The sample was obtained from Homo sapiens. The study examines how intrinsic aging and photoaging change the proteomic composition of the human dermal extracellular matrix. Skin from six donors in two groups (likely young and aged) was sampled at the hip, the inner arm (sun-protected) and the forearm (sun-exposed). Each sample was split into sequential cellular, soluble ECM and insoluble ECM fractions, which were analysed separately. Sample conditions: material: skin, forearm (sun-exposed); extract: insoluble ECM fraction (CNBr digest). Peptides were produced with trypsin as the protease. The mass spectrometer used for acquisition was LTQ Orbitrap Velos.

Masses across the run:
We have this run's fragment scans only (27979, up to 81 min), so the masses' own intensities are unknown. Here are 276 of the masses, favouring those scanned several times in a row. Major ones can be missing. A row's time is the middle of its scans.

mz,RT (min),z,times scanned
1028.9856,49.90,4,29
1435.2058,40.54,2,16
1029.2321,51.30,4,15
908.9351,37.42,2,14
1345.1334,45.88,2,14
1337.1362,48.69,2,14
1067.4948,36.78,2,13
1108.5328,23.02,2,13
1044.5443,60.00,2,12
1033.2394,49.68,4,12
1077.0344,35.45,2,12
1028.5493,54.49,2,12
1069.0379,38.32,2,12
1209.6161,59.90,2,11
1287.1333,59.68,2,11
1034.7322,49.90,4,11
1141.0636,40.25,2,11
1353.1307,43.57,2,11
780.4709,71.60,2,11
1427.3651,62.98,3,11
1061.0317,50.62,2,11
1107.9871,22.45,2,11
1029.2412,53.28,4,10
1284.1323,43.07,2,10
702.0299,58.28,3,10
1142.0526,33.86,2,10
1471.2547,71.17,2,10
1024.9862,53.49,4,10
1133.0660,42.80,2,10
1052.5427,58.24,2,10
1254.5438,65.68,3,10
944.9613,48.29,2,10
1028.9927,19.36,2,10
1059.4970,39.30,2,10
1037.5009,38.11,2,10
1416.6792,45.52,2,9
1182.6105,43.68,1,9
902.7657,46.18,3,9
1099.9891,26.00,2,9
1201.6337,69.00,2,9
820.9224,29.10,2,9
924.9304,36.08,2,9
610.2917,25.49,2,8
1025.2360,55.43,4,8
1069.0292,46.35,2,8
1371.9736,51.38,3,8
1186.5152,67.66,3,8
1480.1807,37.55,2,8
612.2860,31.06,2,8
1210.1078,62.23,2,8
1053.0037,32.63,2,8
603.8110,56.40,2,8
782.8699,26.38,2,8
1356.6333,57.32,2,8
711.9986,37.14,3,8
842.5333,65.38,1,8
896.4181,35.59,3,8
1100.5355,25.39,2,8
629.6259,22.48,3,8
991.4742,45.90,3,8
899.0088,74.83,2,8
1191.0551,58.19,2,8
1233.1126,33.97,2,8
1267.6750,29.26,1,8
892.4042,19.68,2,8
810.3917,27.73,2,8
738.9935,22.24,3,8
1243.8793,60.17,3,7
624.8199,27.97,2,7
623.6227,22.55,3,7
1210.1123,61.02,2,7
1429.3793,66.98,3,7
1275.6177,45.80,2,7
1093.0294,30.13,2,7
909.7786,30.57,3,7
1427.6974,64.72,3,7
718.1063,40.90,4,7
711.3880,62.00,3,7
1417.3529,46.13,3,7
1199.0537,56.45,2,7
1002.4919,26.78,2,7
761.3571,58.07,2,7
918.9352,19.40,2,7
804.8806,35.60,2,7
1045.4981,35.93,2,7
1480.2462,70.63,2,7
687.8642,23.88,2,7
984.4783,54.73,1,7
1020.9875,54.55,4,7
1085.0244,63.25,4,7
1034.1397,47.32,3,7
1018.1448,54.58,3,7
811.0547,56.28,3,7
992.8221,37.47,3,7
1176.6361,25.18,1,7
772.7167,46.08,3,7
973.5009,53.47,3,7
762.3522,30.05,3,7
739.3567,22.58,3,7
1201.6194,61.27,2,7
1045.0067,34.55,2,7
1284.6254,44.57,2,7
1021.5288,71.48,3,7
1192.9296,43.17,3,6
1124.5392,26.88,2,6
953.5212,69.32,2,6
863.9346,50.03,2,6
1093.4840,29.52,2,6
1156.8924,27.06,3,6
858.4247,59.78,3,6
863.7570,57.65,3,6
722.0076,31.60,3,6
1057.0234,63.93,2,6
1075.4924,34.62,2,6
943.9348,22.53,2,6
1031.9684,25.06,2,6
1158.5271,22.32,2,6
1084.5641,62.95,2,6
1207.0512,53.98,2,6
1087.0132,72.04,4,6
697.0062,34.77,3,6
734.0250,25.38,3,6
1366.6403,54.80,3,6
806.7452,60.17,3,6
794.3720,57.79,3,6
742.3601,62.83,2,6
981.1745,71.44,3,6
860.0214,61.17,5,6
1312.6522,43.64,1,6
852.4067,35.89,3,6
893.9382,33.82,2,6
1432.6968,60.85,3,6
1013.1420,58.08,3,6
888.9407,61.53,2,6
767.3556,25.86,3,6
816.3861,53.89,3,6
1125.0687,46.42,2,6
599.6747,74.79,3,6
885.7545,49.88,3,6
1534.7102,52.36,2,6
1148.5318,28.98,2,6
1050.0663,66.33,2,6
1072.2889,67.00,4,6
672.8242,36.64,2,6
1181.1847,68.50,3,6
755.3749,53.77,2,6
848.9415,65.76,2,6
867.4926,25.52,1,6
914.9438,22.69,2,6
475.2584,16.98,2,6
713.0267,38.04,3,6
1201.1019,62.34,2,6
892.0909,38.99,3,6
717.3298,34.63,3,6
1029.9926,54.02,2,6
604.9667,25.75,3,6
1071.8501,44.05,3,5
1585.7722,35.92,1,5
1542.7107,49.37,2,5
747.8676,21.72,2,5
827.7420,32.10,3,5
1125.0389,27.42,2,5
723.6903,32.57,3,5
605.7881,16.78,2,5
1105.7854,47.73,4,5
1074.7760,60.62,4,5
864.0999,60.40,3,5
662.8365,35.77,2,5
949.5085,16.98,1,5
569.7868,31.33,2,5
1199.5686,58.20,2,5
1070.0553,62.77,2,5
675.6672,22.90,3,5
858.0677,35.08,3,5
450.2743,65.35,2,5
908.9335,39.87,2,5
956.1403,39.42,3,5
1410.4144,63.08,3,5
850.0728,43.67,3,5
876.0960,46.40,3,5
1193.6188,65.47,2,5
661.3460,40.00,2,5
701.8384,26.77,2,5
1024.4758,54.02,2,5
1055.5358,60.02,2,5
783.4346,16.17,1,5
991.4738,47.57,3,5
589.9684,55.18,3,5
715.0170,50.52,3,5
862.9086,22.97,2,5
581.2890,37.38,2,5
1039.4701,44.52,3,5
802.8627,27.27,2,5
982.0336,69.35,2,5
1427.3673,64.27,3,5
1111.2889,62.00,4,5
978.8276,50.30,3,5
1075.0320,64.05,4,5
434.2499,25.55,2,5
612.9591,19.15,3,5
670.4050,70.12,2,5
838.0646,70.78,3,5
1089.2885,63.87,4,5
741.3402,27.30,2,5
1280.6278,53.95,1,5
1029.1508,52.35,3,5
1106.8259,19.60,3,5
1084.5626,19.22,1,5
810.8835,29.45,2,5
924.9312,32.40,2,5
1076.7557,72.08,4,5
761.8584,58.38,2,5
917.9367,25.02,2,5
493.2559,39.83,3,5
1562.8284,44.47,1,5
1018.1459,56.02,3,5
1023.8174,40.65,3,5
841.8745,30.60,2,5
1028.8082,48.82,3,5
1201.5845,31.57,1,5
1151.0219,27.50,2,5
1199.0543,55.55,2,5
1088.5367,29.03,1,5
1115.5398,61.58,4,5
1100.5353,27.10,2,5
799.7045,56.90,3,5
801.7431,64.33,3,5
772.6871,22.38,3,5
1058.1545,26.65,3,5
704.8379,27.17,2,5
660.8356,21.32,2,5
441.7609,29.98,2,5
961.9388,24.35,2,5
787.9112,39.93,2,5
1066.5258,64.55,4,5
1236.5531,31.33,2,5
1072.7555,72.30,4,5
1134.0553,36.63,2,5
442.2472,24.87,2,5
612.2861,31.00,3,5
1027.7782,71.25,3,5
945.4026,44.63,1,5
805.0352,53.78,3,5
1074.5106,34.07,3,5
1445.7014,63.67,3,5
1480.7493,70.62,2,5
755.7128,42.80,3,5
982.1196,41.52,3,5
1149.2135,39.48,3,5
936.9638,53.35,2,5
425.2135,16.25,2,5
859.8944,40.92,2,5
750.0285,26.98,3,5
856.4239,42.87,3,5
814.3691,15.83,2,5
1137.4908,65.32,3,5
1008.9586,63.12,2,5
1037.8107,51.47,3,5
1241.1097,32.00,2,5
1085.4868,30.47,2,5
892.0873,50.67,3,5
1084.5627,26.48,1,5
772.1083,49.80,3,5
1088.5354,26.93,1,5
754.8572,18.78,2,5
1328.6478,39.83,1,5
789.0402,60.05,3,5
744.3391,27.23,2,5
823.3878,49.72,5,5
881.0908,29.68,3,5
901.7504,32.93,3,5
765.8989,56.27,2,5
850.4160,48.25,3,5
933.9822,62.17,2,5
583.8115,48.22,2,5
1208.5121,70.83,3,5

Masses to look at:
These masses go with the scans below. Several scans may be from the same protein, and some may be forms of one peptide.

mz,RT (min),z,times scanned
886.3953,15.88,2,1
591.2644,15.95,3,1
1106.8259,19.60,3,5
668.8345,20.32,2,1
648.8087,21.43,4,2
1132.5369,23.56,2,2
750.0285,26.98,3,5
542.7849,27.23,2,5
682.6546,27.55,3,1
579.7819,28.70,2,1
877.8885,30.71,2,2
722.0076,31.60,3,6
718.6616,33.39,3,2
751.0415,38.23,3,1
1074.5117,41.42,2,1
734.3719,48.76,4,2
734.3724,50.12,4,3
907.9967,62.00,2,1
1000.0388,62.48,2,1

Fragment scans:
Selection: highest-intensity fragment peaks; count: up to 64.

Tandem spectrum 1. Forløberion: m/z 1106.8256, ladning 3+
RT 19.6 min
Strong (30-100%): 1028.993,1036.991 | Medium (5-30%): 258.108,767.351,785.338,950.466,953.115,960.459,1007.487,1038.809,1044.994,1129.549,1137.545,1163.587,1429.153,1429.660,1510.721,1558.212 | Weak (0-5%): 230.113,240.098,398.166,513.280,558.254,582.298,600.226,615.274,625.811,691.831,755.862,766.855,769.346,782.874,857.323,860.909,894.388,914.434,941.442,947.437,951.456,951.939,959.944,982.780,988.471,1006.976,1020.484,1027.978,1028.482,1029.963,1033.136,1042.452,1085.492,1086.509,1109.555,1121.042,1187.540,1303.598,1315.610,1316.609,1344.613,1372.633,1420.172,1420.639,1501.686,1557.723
Proposed peptides: {"GM(ox)P(ox)GSP(ox)GGP(ox)GSDGKPGP(ox)PGSQGESGRP(ox)GPP(ox)GPSGPR": 0.15, "GM(ox)P(ox)GSP(ox)GGP(ox)GSDGKPGPP(ox)GSQGESGRP(ox)GP(ox)PGPSGPR": 0.15, "anything else": 0.70}
Source protein: Collagen alpha-1(III) chain (COL3A1, P02461), if the peptide is right
Matched peaks (top candidate):
| m/z | ion |
|---|---|
| 513.280 | y(5) |
| 950.466 | y(10) |
| 1163.587 | y(12) |
| 582.298 | y(12)++ |
| 625.811 | y(13)++ |
| 782.874 | y(16)++ |
| 959.944 | y(20)++ |
| 988.471 | y(21)++ |
| 1036.991 | y(22)++ |
| 1129.549 | y(24)++ |
| 1315.610 | y(28)++ |
| 1372.633 | y(30)++ |
| 1429.153 | y(31)++ |
| 1557.723 | y(34)++ |
| 1038.809 | y(34)+++ |
| 1027.978 | y(22)-H2O++ |
| 1028.482 | y(22)-NH3++ |
| 1121.042 | y(24)-NH3++ |
| 1420.639 | y(31)-NH3++ |
| 398.166 | b(5)-CH4SO |
| 1085.492 | p-CH4SO+++ |
| 240.098 | internal P(ox)GS-H2O |
| 258.108 | internal P(ox)GS |
| 558.254 | internal P(ox)GSDGK |
| 1429.660 | y(31)++ isotope |
| 1558.212 | y(34)++ isotope |

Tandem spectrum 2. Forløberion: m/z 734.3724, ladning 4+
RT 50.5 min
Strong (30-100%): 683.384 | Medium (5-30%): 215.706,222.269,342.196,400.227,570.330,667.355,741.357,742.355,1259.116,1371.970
Proposed peptides: {"GPTGPIGPP(ox)GPAGQP(ox)GDKGEGGAPGLP(ox)GIAGPR": 0.10, "GPTGPIGPP(ox)GPAGQPGDKGEGGAP(ox)GLP(ox)GIAGPR": 0.10, "GPTGPIGPPGPAGQP(ox)GDKGEGGAP(ox)GLP(ox)GIAGPR": 0.10, "anything else": 0.70}
Source protein: Collagen alpha-1(III) chain (COL3A1, P02461), if the peptide is right
Matched peaks (top candidate):
| m/z | ion |
|---|---|
| 400.227 | y(4) |
| 570.330 | y(6) |
| 683.384 | y(7) |
| 342.196 | y(7)++ |
| 1259.116 | b(29)-H2O++ |

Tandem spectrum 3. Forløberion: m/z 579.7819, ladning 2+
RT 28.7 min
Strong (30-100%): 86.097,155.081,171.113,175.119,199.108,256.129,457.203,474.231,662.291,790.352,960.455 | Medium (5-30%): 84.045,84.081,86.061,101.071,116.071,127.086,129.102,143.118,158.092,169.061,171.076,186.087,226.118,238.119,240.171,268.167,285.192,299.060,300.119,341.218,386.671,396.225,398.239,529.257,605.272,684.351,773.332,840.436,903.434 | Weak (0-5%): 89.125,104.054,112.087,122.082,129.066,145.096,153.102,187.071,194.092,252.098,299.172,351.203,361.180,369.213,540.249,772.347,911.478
Proposed peptides: {"TPGLQGMP(ox)GER": 0.99}
Source protein: Collagen alpha-1(III) chain (COL3A1, P02461)
Matched peaks:
| m/z | ion |
|---|---|
| 175.119 | y(1) |
| 361.180 | y(3) |
| 474.231 | y(4) |
| 605.272 | y(5) |
| 662.291 | y(6) |
| 790.352 | y(7) |
| 903.434 | y(8) |
| 960.455 | y(9) |
| 529.257 | y(10)++ |
| 199.108 | b(2) |
| 256.129 | b(3) |
| 369.213 | b(4) |
| 158.092 | y(1)-NH3 |
| 457.203 | y(4)-NH3 |
| 772.347 | y(7)-H2O |
| 773.332 | y(7)-NH3 |
| 386.671 | y(7)-H2O++ |
| 238.119 | b(3)-H2O |
| 351.203 | b(4)-H2O |
| 171.113 | a(2) |
| 341.218 | a(4) |
| 127.086 | internal PG-CO |
| 155.081 | internal PG |
| 169.061 | internal GE-H2O |
| 171.076 | internal P(ox)G |
| 186.087 | internal QG |
| 187.071 | internal GE |
| 268.167 | internal PGL |
| 299.172 | internal GLQ |
| 300.119 | internal P(ox)GE |
| 396.225 | internal PGLQ |
| 84.045 | E-H2O immonium |
| 86.097 | L/I immonium |
| 101.071 | Q immonium |
| 104.054 | M immonium |
| 112.087 | R-NH3 immonium |

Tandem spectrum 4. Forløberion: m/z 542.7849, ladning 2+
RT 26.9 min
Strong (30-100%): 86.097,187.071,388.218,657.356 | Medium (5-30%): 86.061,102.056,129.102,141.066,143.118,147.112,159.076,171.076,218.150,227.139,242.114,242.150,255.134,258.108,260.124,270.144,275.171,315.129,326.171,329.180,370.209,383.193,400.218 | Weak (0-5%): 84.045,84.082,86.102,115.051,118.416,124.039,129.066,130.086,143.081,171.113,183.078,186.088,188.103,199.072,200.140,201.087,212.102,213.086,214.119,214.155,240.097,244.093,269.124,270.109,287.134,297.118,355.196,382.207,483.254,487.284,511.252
Proposed peptides: {"GEAGIP(ox)GVP(ox)GAK": 0.75, "anything else": 0.25}
Source protein: Collagen alpha-1(III) chain (COL3A1, P02461), if the peptide is right
Matched peaks:
| m/z | ion |
|---|---|
| 147.112 | y(1) |
| 218.150 | y(2) |
| 275.171 | y(3) |
| 388.218 | y(4) |
| 487.284 | y(5) |
| 657.356 | y(7) |
| 329.180 | y(7)++ |
| 187.071 | b(2) |
| 258.108 | b(3) |
| 315.129 | b(4) |
| 129.102 | y(1)-H2O |
| 130.086 | y(1)-NH3 |
| 200.140 | y(2)-H2O |
| 370.209 | y(4)-H2O |
| 240.097 | b(3)-H2O |
| 297.118 | b(4)-H2O |
| 159.076 | a(2) |
| 287.134 | a(4) |
| 129.066 | internal AG |
| 143.081 | internal P(ox)G-CO |
| 143.118 | internal GI-CO |
| 171.076 | internal P(ox)G |
| 171.113 | internal GI |
| 183.078 | internal EA-H2O |
| 201.087 | internal EA |
| 227.139 | internal IP(ox) |
| 242.114 | internal P(ox)GA |
| 242.150 | internal AGI |
| 270.144 | internal P(ox)GV |
| 355.196 | internal AGIP(ox) |
| 383.193 | internal P(ox)GVP(ox) |
| 511.252 | internal P(ox)GVP(ox)GA |
| 84.045 | E-H2O immonium |
| 84.082 | K-NH3 immonium |
| 86.097 | L/I immonium |
| 102.056 | E immonium |

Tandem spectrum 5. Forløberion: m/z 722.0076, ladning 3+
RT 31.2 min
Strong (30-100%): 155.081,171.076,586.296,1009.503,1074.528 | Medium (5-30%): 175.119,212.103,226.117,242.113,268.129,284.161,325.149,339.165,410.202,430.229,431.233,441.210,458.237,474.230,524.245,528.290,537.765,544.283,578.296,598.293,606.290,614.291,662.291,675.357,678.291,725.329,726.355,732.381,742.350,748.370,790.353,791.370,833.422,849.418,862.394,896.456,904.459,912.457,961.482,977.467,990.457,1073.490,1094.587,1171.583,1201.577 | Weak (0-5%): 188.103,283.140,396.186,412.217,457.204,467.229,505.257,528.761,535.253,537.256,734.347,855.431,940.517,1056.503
Proposed peptides: {"GAAGPP(ox)GPP(ox)GAAGTP(ox)GLQGMP(ox)GER": 0.30, "anything else": 0.70}
Source protein: Collagen alpha-1(III) chain (COL3A1, P02461), if the peptide is right
Matched peaks:
| m/z | ion |
|---|---|
| 175.119 | y(1) |
| 474.230 | y(4) |
| 662.291 | y(6) |
| 790.353 | y(7) |
| 1073.490 | y(10) |
| 537.256 | y(10)++ |
| 467.229 | b(6) |
| 524.245 | b(7) |
| 734.347 | b(9) |
| 791.370 | b(10) |
| 862.394 | b(11) |
| 990.457 | b(13) |
| 457.204 | y(4)-NH3 |

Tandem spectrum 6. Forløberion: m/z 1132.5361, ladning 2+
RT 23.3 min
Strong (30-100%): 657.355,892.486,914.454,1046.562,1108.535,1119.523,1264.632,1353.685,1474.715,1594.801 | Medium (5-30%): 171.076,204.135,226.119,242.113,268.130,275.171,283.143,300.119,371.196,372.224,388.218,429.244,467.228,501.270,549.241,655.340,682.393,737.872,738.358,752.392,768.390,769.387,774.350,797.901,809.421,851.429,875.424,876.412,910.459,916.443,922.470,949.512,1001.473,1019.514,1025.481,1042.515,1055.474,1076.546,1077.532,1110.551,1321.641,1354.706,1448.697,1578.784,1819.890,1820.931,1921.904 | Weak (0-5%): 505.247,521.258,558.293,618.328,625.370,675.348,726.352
Proposed peptides: {"GENGSPGAP(ox)GAP(ox)GHPGPP(ox)GPVGPAGK": 0.35, "anything else": 0.65}
Source protein: Collagen alpha-1(III) chain (COL3A1, P02461), if the peptide is right
Matched peaks:
| m/z | ion |
|---|---|
| 204.135 | y(2) |
| 275.171 | y(3) |
| 372.224 | y(4) |
| 429.244 | y(5) |
| 625.370 | y(7) |
| 682.393 | y(8) |
| 892.486 | y(10) |
| 949.512 | y(11) |
| 1046.562 | y(12) |
| 1353.685 | y(15) |
| 1594.801 | y(18) |
| 797.901 | y(18)++ |
| 1819.890 | y(21) |
| 910.459 | y(21)++ |
| 226.119 | internal PGA |
| 242.113 | internal GSP |
| 268.130 | internal GPP(ox) |
| 283.143 | internal GPAG |
| 467.228 | internal PGAP(ox)GA |
| 549.241 | internal P(ox)GAP(ox)GH |

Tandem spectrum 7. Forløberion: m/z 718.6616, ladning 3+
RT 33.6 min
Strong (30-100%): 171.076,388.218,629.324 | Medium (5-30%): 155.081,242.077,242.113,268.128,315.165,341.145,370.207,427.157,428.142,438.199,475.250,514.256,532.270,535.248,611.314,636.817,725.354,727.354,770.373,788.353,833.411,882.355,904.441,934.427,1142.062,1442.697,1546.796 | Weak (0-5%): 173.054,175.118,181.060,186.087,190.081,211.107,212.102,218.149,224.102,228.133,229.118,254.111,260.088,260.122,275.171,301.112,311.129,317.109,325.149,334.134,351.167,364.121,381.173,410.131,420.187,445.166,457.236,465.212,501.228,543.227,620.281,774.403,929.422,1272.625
Proposed peptides: {"GSDGQP(ox)GPP(ox)GPP(ox)GTAGFPGSP(ox)GAK": 0.70, "anything else": 0.30}
Source protein: Collagen alpha-1(III) chain (COL3A1, P02461), if the peptide is right
Matched peaks:
| m/z | ion |
|---|---|
| 218.149 | y(2) |
| 275.171 | y(3) |
| 388.218 | y(4) |
| 475.250 | y(5) |
| 532.270 | y(6) |
| 629.324 | y(7) |
| 315.165 | y(7)++ |
| 833.411 | y(9) |
| 904.441 | y(10) |
| 1272.625 | y(14) |
| 636.817 | y(14)++ |
| 1442.697 | y(16) |
| 770.373 | y(17)++ |
| 260.088 | b(3) |
| 317.109 | b(4) |
| 445.166 | b(5) |
| 882.355 | b(10) |
| 370.207 | y(4)-H2O |
| 457.236 | y(5)-H2O |
| 514.256 | y(6)-H2O |
| 611.314 | y(7)-H2O |
| 242.077 | b(3)-H2O |
| 427.157 | b(5)-H2O |
| 428.142 | b(5)-NH3 |
| 155.081 | internal GP |
| 171.076 | internal P(ox)G |
| 173.054 | internal DG |
| 186.087 | internal GQ |
| 211.107 | internal PP(ox) |
| 242.113 | internal QP(ox) |
| 268.128 | internal P(ox)GP |
| 301.112 | internal DGQ |
| 325.149 | internal GPP(ox)G |
| 381.173 | internal P(ox)GPP(ox) |
| 438.199 | internal P(ox)GPP(ox)G |
| 535.248 | internal P(ox)GPP(ox)GP |

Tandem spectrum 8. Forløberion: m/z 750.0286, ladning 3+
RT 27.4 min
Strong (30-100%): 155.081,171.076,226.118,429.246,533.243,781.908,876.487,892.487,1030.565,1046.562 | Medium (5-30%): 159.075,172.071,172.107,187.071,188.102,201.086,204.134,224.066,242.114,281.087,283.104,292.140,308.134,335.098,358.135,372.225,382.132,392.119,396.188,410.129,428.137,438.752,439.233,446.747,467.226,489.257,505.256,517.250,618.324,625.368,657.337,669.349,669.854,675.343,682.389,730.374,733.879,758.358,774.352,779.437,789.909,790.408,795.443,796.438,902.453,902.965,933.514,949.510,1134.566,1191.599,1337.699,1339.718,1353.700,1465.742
Proposed peptides: {"GENGSP(ox)GAPGAPGHPGPP(ox)GPVGPAGK": 0.25, "GENGSP(ox)GAPGAPGHP(ox)GPPGPVGPAGK": 0.20, "GENGSP(ox)GAPGAP(ox)GHPGPPGPVGPAGK": 0.20, "anything else": 0.35}
Source protein: Collagen alpha-1(III) chain (COL3A1, P02461), if the peptide is right
Matched peaks (top candidate):
| m/z | ion |
|---|---|
| 204.134 | y(2) |
| 372.225 | y(4) |
| 429.246 | y(5) |
| 625.368 | y(7) |
| 682.389 | y(8) |
| 795.443 | y(9) |
| 892.487 | y(10) |
| 446.747 | y(10)++ |
| 949.510 | y(11) |
| 1046.562 | y(12) |
| 1337.699 | y(15) |
| 669.349 | y(15)++ |
| 1465.742 | y(17) |
| 781.908 | y(18)++ |
| 902.453 | y(21)++ |
| 187.071 | b(2) |
| 358.135 | b(4) |
| 283.104 | b(3)-H2O |
| 428.137 | b(5)-NH3 |
| 159.075 | a(2) |
| 226.118 | internal GAP |
| 242.114 | internal P(ox)GA |
| 292.140 | internal PGH |
| 396.188 | internal P(ox)GAPG |
| 467.226 | internal P(ox)GAPGA |
| 517.250 | internal PGAPGH |
| 669.854 | y(15)++ isotope |

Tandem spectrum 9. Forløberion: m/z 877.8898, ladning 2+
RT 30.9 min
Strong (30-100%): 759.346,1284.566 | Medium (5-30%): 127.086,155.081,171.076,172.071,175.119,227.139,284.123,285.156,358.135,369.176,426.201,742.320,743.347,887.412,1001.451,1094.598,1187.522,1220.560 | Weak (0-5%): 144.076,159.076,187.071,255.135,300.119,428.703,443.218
Proposed peptides: {"GENGLPGENGAP(ox)GPM(ox)GP(ox)R": 0.20, "GENGLPGENGAP(ox)GP(ox)MGP(ox)R": 0.10, "GENGLPGENGAP(ox)GP(ox)M(ox)GPR": 0.05, "anything else": 0.65}
Source protein: Collagen alpha-1(III) chain (COL3A1, P02461), if the peptide is right
Matched peaks (top candidate):
| m/z | ion |
|---|---|
| 175.119 | y(1) |
| 759.346 | y(7) |
| 887.412 | y(9) |
| 1001.451 | y(10) |
| 1187.522 | y(12) |
| 1284.566 | y(13) |
| 187.071 | b(2) |
| 358.135 | b(4) |
| 742.320 | y(7)-NH3 |
| 1220.560 | y(13)-CH4SO |
| 159.076 | a(2) |
| 127.086 | internal PG-CO |
| 144.076 | internal NG-CO |
| 155.081 | internal PG |
| 171.076 | internal P(ox)G |
| 172.071 | internal NG |
| 284.123 | internal PGE |
| 285.156 | internal NGL |

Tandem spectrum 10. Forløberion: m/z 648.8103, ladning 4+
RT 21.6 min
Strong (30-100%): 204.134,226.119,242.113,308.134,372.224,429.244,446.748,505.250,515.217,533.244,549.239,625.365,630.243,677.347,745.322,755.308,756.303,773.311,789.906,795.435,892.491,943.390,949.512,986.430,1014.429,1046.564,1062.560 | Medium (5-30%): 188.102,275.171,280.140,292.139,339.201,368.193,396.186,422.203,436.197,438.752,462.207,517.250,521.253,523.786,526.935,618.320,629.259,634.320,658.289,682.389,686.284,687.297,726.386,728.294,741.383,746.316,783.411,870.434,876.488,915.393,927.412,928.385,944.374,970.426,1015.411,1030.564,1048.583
Proposed peptides: {"GDRGENGSP(ox)GAPGAP(ox)GHPGPP(ox)GPVGPAGK": 0.55, "GDRGENGSP(ox)GAPGAPGHP(ox)GPP(ox)GPVGPAGK": 0.15, "anything else": 0.30}
Source protein: Collagen alpha-1(III) chain (COL3A1, P02461), if the peptide is right
Matched peaks (top candidate):
| m/z | ion |
|---|---|
| 204.134 | y(2) |
| 275.171 | y(3) |
| 372.224 | y(4) |
| 429.244 | y(5) |
| 625.365 | y(7) |
| 682.389 | y(8) |
| 795.435 | y(9) |
| 892.491 | y(10) |
| 446.748 | y(10)++ |
| 949.512 | y(11) |
| 1046.564 | y(12) |
| 523.786 | y(12)++ |
| 677.347 | y(15)++ |
| 741.383 | y(17)++ |
| 789.906 | y(18)++ |
| 526.935 | y(18)+++ |
| 515.217 | b(5) |
| 629.259 | b(6) |
| 686.284 | b(7) |
| 773.311 | b(8) |
| 943.390 | b(10) |
| 1014.429 | b(11) |
| 755.308 | b(8)-H2O |
| 756.303 | b(8)-NH3 |
| 658.289 | a(7) |
| 745.322 | a(8) |
| 915.393 | a(10) |
| 986.430 | a(11) |
| 226.119 | internal GAP |
| 242.113 | internal P(ox)GA |
| 292.139 | internal GHP |
| 308.134 | internal P(ox)GH |
| 396.186 | internal P(ox)GAPG |
| 422.203 | internal PGPP(ox)G |
| 462.207 | internal P(ox)GHPG |
| 533.244 | internal PGAP(ox)GH |

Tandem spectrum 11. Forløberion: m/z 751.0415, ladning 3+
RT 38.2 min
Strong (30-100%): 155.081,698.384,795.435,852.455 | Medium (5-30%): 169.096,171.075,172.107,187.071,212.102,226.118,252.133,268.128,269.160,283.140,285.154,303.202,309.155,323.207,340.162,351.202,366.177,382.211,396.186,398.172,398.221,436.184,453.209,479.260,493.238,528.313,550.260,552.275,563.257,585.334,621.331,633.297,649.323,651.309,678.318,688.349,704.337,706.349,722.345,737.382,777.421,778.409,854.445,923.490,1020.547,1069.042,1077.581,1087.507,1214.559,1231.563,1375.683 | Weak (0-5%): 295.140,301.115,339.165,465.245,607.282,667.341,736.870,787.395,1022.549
Proposed peptides: {"GEGGPPGVAGPPGGSGPAGPP(ox)GPQGVK": 0.90}
Source protein: Collagen alpha-1(III) chain (COL3A1, P02461)
Matched peaks:
| m/z | ion |
|---|---|
| 303.202 | y(3) |
| 528.313 | y(5) |
| 585.334 | y(6) |
| 698.384 | y(7) |
| 795.435 | y(8) |
| 398.221 | y(8)++ |
| 852.455 | y(9) |
| 923.490 | y(10) |
| 1020.547 | y(11) |
| 1375.683 | y(16) |
| 688.349 | y(16)++ |
| 736.870 | y(17)++ |
| 187.071 | b(2) |
| 301.115 | b(4) |
| 398.172 | b(5) |
| 651.309 | b(8) |
| 722.345 | b(9) |
| 1087.507 | b(14) |
| 1231.563 | b(16) |
| 778.409 | y(8)-NH3 |
| 633.297 | b(8)-H2O |
| 704.337 | b(9)-H2O |
| 155.081 | internal GP |
| 169.096 | internal PA |
| 171.075 | internal P(ox)G |
| 212.102 | internal GGP |
| 226.118 | internal PQ |
| 252.133 | internal GPP |
| 268.128 | internal GPP(ox) |
| 283.140 | internal GPQ |
| 285.154 | internal QGV |
| 309.155 | internal GGPP |
| 339.165 | internal AGPP(ox) |
| 340.162 | internal GPQG |
| 351.202 | internal PPGV |
| 396.186 | internal P(ox)GPQ |
| 453.209 | internal P(ox)GPQG |
| 479.260 | internal PPGVAG |
| 493.238 | internal PP(ox)GPQ |
| 550.260 | internal PP(ox)GPQG |
| 552.275 | internal P(ox)GPQGV |

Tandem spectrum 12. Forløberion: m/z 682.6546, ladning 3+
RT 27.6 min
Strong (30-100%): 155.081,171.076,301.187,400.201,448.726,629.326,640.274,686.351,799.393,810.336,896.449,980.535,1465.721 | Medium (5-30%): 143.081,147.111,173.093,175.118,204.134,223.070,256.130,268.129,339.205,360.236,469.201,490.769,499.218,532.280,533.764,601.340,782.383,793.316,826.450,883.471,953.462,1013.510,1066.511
Proposed peptides: {"GLP(ox)GPP(ox)GSNGNP(ox)GPP(ox)GPSGSPGK": 0.35, "anything else": 0.65}
Source protein: Collagen alpha-1(III) chain (COL3A1, P02461), if the peptide is right
Matched peaks:
| m/z | ion |
|---|---|
| 147.111 | y(1) |
| 204.134 | y(2) |
| 301.187 | y(3) |
| 532.280 | y(6) |
| 629.326 | y(7) |
| 686.351 | y(8) |
| 799.393 | y(9) |
| 400.201 | y(9)++ |
| 896.449 | y(10) |
| 448.726 | y(10)++ |
| 953.462 | y(11) |
| 1066.511 | y(12) |
| 533.764 | y(12)++ |
| 782.383 | y(9)-NH3 |
| 143.081 | internal P(ox)G-CO |
| 155.081 | internal GP |
| 171.076 | internal P(ox)G |
| 268.129 | internal P(ox)GP |
| 469.201 | internal PP(ox)GSN |
| 499.218 | internal P(ox)GPSGS |

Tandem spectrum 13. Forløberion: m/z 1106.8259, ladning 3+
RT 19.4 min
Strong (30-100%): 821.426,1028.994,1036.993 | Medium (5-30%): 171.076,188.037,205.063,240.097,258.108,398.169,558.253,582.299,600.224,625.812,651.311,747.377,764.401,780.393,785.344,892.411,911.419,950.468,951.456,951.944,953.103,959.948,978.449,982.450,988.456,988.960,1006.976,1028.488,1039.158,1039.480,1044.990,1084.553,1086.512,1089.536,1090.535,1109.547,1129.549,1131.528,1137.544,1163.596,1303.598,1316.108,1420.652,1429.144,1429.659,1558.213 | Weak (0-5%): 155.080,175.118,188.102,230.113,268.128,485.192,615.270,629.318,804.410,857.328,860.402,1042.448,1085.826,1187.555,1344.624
Proposed peptides: none found

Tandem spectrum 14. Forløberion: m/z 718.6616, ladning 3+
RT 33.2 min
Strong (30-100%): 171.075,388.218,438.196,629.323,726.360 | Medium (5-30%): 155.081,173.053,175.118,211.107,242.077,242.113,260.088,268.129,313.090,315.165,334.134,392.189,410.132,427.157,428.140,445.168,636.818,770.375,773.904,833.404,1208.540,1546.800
Proposed peptides: {"GSDGQP(ox)GPP(ox)GPP(ox)GTAGFPGSP(ox)GAK": 0.35, "anything else": 0.65}
Source protein: Collagen alpha-1(III) chain (COL3A1, P02461), if the peptide is right
Matched peaks:
| m/z | ion |
|---|---|
| 388.218 | y(4) |
| 629.323 | y(7) |
| 315.165 | y(7)++ |
| 833.404 | y(9) |
| 636.818 | y(14)++ |
| 770.375 | y(17)++ |
| 260.088 | b(3) |
| 445.168 | b(5) |
| 242.077 | b(3)-H2O |
| 427.157 | b(5)-H2O |
| 428.140 | b(5)-NH3 |
| 155.081 | internal GP |
| 171.075 | internal P(ox)G |
| 173.053 | internal DG |
| 211.107 | internal PP(ox) |
| 242.113 | internal QP(ox) |
| 268.129 | internal P(ox)GP |
| 438.196 | internal P(ox)GPP(ox)G |

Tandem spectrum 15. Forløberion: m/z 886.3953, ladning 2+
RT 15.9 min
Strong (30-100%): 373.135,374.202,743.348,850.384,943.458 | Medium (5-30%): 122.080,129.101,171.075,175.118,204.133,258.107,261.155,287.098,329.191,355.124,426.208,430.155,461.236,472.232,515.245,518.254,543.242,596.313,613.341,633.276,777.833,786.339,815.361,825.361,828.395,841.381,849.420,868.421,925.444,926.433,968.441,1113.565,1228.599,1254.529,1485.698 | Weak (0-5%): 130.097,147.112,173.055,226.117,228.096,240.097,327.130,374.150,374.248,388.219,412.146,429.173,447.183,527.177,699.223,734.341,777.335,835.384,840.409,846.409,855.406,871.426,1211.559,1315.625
Proposed peptides: {"DGNP(ox)GSDGLPGRDGSP(ox)GGK": 0.75, "anything else": 0.25}
Source protein: Collagen alpha-1(III) chain (COL3A1, P02461), if the peptide is right
Matched peaks:
| m/z | ion |
|---|---|
| 147.112 | y(1) |
| 204.133 | y(2) |
| 261.155 | y(3) |
| 374.202 | y(4) |
| 461.236 | y(5) |
| 518.254 | y(6) |
| 633.276 | y(7) |
| 846.409 | y(9) |
| 943.458 | y(10) |
| 472.232 | y(10)++ |
| 1113.565 | y(12) |
| 1228.599 | y(13) |
| 1315.625 | y(14) |
| 1485.698 | y(16) |
| 743.348 | y(16)++ |
| 173.055 | b(2) |
| 287.098 | b(3) |
| 1254.529 | b(13) |
| 129.101 | y(1)-H2O |
| 828.395 | y(9)-H2O |
| 925.444 | y(10)-H2O |
| 926.433 | y(10)-NH3 |
| 1211.559 | y(13)-NH3 |
| 734.341 | y(16)-H2O++ |
| 527.177 | b(6)-NH3 |
| 699.223 | b(8)-NH3 |
| 171.075 | internal P(ox)G |
| 228.096 | internal NP(ox) |
| 240.097 | internal P(ox)GS-H2O |
| 258.107 | internal P(ox)GS |
| 373.135 | internal P(ox)GSD |
| 426.208 | internal PGRD |
| 430.155 | internal P(ox)GSDG |
| 543.242 | internal P(ox)GSDGL |

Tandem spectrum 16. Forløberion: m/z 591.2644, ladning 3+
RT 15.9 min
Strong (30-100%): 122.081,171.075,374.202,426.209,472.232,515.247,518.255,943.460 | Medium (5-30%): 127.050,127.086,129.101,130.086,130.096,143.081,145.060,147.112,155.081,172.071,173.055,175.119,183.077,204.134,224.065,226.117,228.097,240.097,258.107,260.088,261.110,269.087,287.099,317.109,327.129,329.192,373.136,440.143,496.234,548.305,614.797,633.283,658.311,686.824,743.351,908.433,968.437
Proposed peptides: {"DGNP(ox)GSDGLPGRDGSP(ox)GGK": 0.75, "anything else": 0.25}
Source protein: Collagen alpha-1(III) chain (COL3A1, P02461), if the peptide is right
Matched peaks:
| m/z | ion |
|---|---|
| 147.112 | y(1) |
| 204.134 | y(2) |
| 374.202 | y(4) |
| 518.255 | y(6) |
| 633.283 | y(7) |
| 943.460 | y(10) |
| 472.232 | y(10)++ |
| 614.797 | y(13)++ |
| 658.311 | y(14)++ |
| 686.824 | y(15)++ |
| 743.351 | y(16)++ |
| 173.055 | b(2) |
| 287.099 | b(3) |
| 129.101 | y(1)-H2O |
| 130.086 | y(1)-NH3 |
| 269.087 | b(3)-H2O |
| 440.143 | b(5)-NH3 |
| 145.060 | a(2) |
| 127.086 | internal PG-CO |
| 143.081 | internal P(ox)G-CO |
| 155.081 | internal PG |
| 171.075 | internal P(ox)G |
| 172.071 | internal GN |
| 228.097 | internal NP(ox) |
| 240.097 | internal P(ox)GS-H2O |
| 258.107 | internal P(ox)GS |
| 260.088 | internal GSD |
| 317.109 | internal GSDG |
| 373.136 | internal P(ox)GSD |
| 426.209 | internal PGRD |

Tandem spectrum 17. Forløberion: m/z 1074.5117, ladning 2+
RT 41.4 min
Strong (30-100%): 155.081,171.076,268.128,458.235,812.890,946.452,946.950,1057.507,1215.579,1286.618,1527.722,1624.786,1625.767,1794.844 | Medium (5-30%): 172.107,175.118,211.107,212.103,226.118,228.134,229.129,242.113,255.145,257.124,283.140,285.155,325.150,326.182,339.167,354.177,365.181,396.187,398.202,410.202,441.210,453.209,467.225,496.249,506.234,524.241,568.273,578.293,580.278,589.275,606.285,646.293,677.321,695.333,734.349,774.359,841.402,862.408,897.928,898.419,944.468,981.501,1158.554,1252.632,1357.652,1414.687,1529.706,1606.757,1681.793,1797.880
Proposed peptides: {"GAAGPP(ox)GPP(ox)GAAGTP(ox)GLQGMPGER": 0.90}
Source protein: Collagen alpha-1(III) chain (COL3A1, P02461)
Matched peaks:
| m/z | ion |
|---|---|
| 175.118 | y(1) |
| 458.235 | y(4) |
| 589.275 | y(5) |
| 646.293 | y(6) |
| 774.359 | y(7) |
| 944.468 | y(9) |
| 1057.507 | y(10) |
| 1158.554 | y(11) |
| 1215.579 | y(12) |
| 1286.618 | y(13) |
| 1357.652 | y(14) |
| 1414.687 | y(15) |
| 1527.722 | y(16) |
| 1624.786 | y(17) |
| 812.890 | y(17)++ |
| 1681.793 | y(18) |
| 841.402 | y(18)++ |
| 1794.844 | y(19) |
| 897.928 | y(19)++ |
| 946.452 | y(20)++ |
| 257.124 | b(4) |
| 354.177 | b(5) |
| 467.225 | b(6) |
| 524.241 | b(7) |
| 734.349 | b(9) |
| 862.408 | b(11) |
| 441.210 | y(4)-NH3 |
| 1606.757 | y(17)-H2O |
| 506.234 | b(7)-H2O |
| 172.107 | a(3) |
| 229.129 | a(4) |
| 326.182 | a(5) |
| 496.249 | a(7) |
| 155.081 | internal GP |
| 171.076 | internal P(ox)G |
| 211.107 | internal PP(ox) |
| 226.118 | internal AGP |
| 242.113 | internal P(ox)GA |
| 268.128 | internal GPP(ox) |
| 325.150 | internal GPP(ox)G |
| 339.167 | internal AGPP(ox) |
| 365.181 | internal PP(ox)GP |
| 410.202 | internal PP(ox)GAA |
| 946.950 | y(20)++ isotope |

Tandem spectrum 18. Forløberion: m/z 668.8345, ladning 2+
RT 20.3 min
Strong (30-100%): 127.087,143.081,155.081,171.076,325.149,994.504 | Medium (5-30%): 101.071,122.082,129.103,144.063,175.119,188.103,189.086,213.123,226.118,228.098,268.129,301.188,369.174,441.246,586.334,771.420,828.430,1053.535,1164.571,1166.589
Proposed peptides: {"GP(ox)P(ox)GPAGANGAP(ox)GLR": 0.40, "GPP(ox)GP(ox)AGANGAP(ox)GLR": 0.15, "GP(ox)PGP(ox)AGANGAP(ox)GLR": 0.15, "anything else": 0.30}
Source protein: Collagen alpha-1(III) chain (COL3A1, P02461), if the peptide is right
Matched peaks (top candidate):
| m/z | ion |
|---|---|
| 175.119 | y(1) |
| 586.334 | y(6) |
| 828.430 | y(9) |
| 1053.535 | y(12) |
| 1166.589 | y(13) |
| 171.076 | b(2) |
| 441.246 | y(4)-NH3 |
| 143.081 | a(2) |
| 226.118 | internal GPA |
| 268.129 | internal P(ox)GP |

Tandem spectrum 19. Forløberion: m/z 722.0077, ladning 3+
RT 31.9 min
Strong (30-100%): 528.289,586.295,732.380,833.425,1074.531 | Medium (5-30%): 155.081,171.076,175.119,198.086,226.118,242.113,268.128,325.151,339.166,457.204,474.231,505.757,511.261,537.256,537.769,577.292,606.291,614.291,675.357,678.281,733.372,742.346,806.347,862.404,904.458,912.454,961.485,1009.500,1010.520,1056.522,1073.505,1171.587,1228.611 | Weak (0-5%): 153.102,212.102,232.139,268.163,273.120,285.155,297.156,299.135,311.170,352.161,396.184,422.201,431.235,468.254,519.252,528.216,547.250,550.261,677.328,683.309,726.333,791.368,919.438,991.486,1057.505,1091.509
Proposed peptides: unassigned

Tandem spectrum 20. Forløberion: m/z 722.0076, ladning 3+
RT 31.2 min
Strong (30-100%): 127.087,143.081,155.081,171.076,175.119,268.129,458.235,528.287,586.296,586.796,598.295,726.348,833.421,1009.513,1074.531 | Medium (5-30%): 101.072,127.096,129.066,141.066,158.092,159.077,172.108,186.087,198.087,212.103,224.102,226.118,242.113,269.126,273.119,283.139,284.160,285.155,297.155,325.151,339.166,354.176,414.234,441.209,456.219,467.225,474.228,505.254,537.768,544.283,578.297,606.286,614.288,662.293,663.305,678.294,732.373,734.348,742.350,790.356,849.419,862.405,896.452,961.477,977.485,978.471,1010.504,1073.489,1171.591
Proposed peptides: {"GAAGPP(ox)GPP(ox)GAAGTP(ox)GLQGM(ox)PGER": 0.20, "GAAGPP(ox)GPP(ox)GAAGTP(ox)GLQGMP(ox)GER": 0.05, "anything else": 0.75}
Source protein: Collagen alpha-1(III) chain (COL3A1, P02461), if the peptide is right
Matched peaks (top candidate):
| m/z | ion |
|---|---|
| 175.119 | y(1) |
| 458.235 | y(4) |
| 662.293 | y(6) |
| 790.356 | y(7) |
| 129.066 | b(2) |
| 354.176 | b(5) |
| 467.225 | b(6) |
| 734.348 | b(9) |
| 862.405 | b(11) |
| 158.092 | y(1)-NH3 |
| 441.209 | y(4)-NH3 |
| 598.295 | y(6)-CH4SO |
| 726.348 | y(7)-CH4SO |
| 896.452 | y(9)-CH4SO |
| 1009.513 | y(10)-CH4SO |
| 101.072 | a(2) |
| 172.108 | a(3) |

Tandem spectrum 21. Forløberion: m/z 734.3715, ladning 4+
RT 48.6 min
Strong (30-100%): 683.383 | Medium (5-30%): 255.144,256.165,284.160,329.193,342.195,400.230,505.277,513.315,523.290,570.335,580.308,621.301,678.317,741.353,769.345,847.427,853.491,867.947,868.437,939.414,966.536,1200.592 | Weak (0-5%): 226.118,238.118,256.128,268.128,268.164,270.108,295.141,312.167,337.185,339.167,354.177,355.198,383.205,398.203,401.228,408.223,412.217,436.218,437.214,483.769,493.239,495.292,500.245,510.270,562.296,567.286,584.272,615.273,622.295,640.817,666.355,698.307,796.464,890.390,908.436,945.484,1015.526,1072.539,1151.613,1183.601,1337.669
Proposed peptides: {"GPTGPIGPP(ox)GPAGQPGDKGEGGAP(ox)GLP(ox)GIAGPR": 0.70, "anything else": 0.30}
Source protein: Collagen alpha-1(III) chain (COL3A1, P02461), if the peptide is right
Matched peaks:
| m/z | ion |
|---|---|
| 329.193 | y(3) |
| 400.230 | y(4) |
| 513.315 | y(5) |
| 570.335 | y(6) |
| 683.383 | y(7) |
| 342.195 | y(7)++ |
| 796.464 | y(8) |
| 853.491 | y(9) |
| 966.536 | y(10) |
| 483.769 | y(10)++ |
| 1151.613 | y(13) |
| 1337.669 | y(15) |
| 867.947 | y(19)++ |
| 256.128 | b(3) |
| 523.290 | b(6) |
| 580.308 | b(7) |
| 847.427 | b(10) |
| 1015.526 | b(12) |
| 1072.539 | b(13) |
| 1200.592 | b(14) |
| 255.144 | y(2)-NH3 |
| 312.167 | y(3)-NH3 |
| 383.205 | y(4)-NH3 |
| 666.355 | y(7)-NH3 |
| 238.118 | b(3)-H2O |
| 295.141 | b(4)-H2O |
| 505.277 | b(6)-H2O |
| 562.296 | b(7)-H2O |
| 495.292 | a(6) |
| 226.118 | internal QP |
| 268.128 | internal GPP(ox) |
| 268.164 | internal GPI |
| 270.108 | internal PGD |
| 284.160 | internal P(ox)GL |
| 339.167 | internal P(ox)GPA |
| 354.177 | internal PAGQ |
| 355.198 | internal AP(ox)GL |
| 398.203 | internal PGDK |
| 412.217 | internal P(ox)GIAG |
| 436.218 | internal PP(ox)GPA |
| 493.239 | internal PP(ox)GPAG |

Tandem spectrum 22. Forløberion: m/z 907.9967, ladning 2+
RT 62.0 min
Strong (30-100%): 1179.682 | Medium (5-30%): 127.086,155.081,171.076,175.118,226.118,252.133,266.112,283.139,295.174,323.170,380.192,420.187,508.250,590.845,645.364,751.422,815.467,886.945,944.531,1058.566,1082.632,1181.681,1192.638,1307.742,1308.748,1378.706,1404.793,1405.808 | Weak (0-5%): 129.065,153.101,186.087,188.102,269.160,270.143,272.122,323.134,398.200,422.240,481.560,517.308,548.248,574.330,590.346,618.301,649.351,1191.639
Proposed peptides: {"GAQGPPGAPGPLGIAGITGAR": 0.99}
Source protein: Collagen alpha-1(III) chain (COL3A1, P02461)
Matched peaks:
| m/z | ion |
|---|---|
| 175.118 | y(1) |
| 517.308 | y(5) |
| 574.330 | y(6) |
| 645.364 | y(7) |
| 815.467 | y(9) |
| 1082.632 | y(12) |
| 1179.682 | y(13) |
| 590.346 | y(13)++ |
| 1307.742 | y(15) |
| 1404.793 | y(16) |
| 751.422 | y(17)++ |
| 129.065 | b(2) |
| 508.250 | b(6) |
| 548.248 | b(7)-NH3 |
| 618.301 | b(8)-H2O |
| 127.086 | internal GP-CO |
| 155.081 | internal GP |
| 186.087 | internal QG |
| 226.118 | internal PGA |
| 252.133 | internal GPP |
| 283.139 | internal QGP |
| 323.170 | internal PPGA |
| 380.192 | internal QGPP |
| 422.240 | internal PGPLG |
| 590.845 | y(13)++ isotope |
| 1308.748 | y(15) isotope |
| 1405.808 | y(16) isotope |

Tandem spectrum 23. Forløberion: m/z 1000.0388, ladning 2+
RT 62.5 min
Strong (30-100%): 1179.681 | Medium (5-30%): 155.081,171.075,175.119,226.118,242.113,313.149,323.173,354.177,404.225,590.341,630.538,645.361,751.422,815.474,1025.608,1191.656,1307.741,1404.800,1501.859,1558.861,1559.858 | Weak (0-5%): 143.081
Against scan 22, this peptide measures about 184.08 Da heavier. The peaks in common include that scan's y(1), y(7), y(9), y(13), y(13)++, y(15), y(16) and y(17)++. Shifted by that mass: scan 22's b(2) to 313.149 (b(4) here).
Proposed peptides: {"SPGAQGPPGAPGPLGIAGITGAR": 0.99}
Source protein: Collagen alpha-1(III) chain (COL3A1, P02461)
Matched peaks:
| m/z | ion |
|---|---|
| 175.119 | y(1) |
| 404.225 | y(4) |
| 645.361 | y(7) |
| 815.474 | y(9) |
| 1025.608 | y(11) |
| 1179.681 | y(13) |
| 590.341 | y(13)++ |
| 1307.741 | y(15) |
| 1404.800 | y(16) |
| 1501.859 | y(17) |
| 751.422 | y(17)++ |
| 1558.861 | y(18) |
| 242.113 | b(3) |
| 313.149 | b(4) |
| 155.081 | internal PG |
| 226.118 | internal PGA |
| 323.173 | internal PPGA |
| 354.177 | internal PGAQ |
| 1559.858 | y(18) isotope |

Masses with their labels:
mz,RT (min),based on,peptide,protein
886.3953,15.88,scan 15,DGNP(ox)GSDGLPGRDGSP(ox)GGK (uncertain),"COL3A1, if the peptide is right"
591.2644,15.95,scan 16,DGNP(ox)GSDGLPGRDGSP(ox)GGK (uncertain),"COL3A1, if the peptide is right"
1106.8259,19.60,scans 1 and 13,GM(ox)P(ox)GSP(ox)GGP(ox)GSDGKPGP(ox)PGSQGESGRP(ox)GPP(ox)GPSGPR (only a guess),"COL3A1, if the peptide is right"
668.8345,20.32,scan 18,GP(ox)P(ox)GPAGANGAP(ox)GLR (only a guess),"COL3A1, if the peptide is right"
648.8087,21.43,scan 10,GDRGENGSP(ox)GAPGAP(ox)GHPGPP(ox)GPVGPAGK (uncertain),"COL3A1, if the peptide is right"
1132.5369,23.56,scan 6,GENGSPGAP(ox)GAP(ox)GHPGPP(ox)GPVGPAGK (only a guess),"COL3A1, if the peptide is right"
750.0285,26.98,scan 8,GENGSP(ox)GAPGAPGHPGPP(ox)GPVGPAGK (only a guess),"COL3A1, if the peptide is right"
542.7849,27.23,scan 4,GEAGIP(ox)GVP(ox)GAK (uncertain),"COL3A1, if the peptide is right"
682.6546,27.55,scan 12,GLP(ox)GPP(ox)GSNGNP(ox)GPP(ox)GPSGSPGK (only a guess),"COL3A1, if the peptide is right"
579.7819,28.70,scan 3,TPGLQGMP(ox)GER,COL3A1
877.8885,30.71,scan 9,GENGLPGENGAP(ox)GPM(ox)GP(ox)R (only a guess),"COL3A1, if the peptide is right"
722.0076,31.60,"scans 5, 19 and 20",GAAGPP(ox)GPP(ox)GAAGTP(ox)GLQGMP(ox)GER (only a guess),"COL3A1, if the peptide is right"
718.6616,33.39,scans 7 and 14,GSDGQP(ox)GPP(ox)GPP(ox)GTAGFPGSP(ox)GAK (uncertain),"COL3A1, if the peptide is right"
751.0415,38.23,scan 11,GEGGPPGVAGPPGGSGPAGPP(ox)GPQGVK,COL3A1
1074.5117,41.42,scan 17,GAAGPP(ox)GPP(ox)GAAGTP(ox)GLQGMPGER,COL3A1
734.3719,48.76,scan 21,GPTGPIGPP(ox)GPAGQPGDKGEGGAP(ox)GLP(ox)GIAGPR (uncertain),"COL3A1, if the peptide is right"
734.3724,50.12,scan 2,GPTGPIGPP(ox)GPAGQP(ox)GDKGEGGAPGLP(ox)GIAGPR (only a guess),"COL3A1, if the peptide is right"
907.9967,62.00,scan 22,GAQGPPGAPGPLGIAGITGAR,COL3A1
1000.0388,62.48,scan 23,SPGAQGPPGAPGPLGIAGITGAR,COL3A1

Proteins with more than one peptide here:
- Scans 3, 11, 17, 22 and 23: 5 peptides of Collagen alpha-1(III) chain (COL3A1, P02461). These scans cover residues 708-731, 834-860 and 934-956 of its 1466 residues. Scans 1, 2, 4, 5, 6, 7, 8, 9, 10, 12, 14, 15, 16, 18, 20 and 21 may belong here too.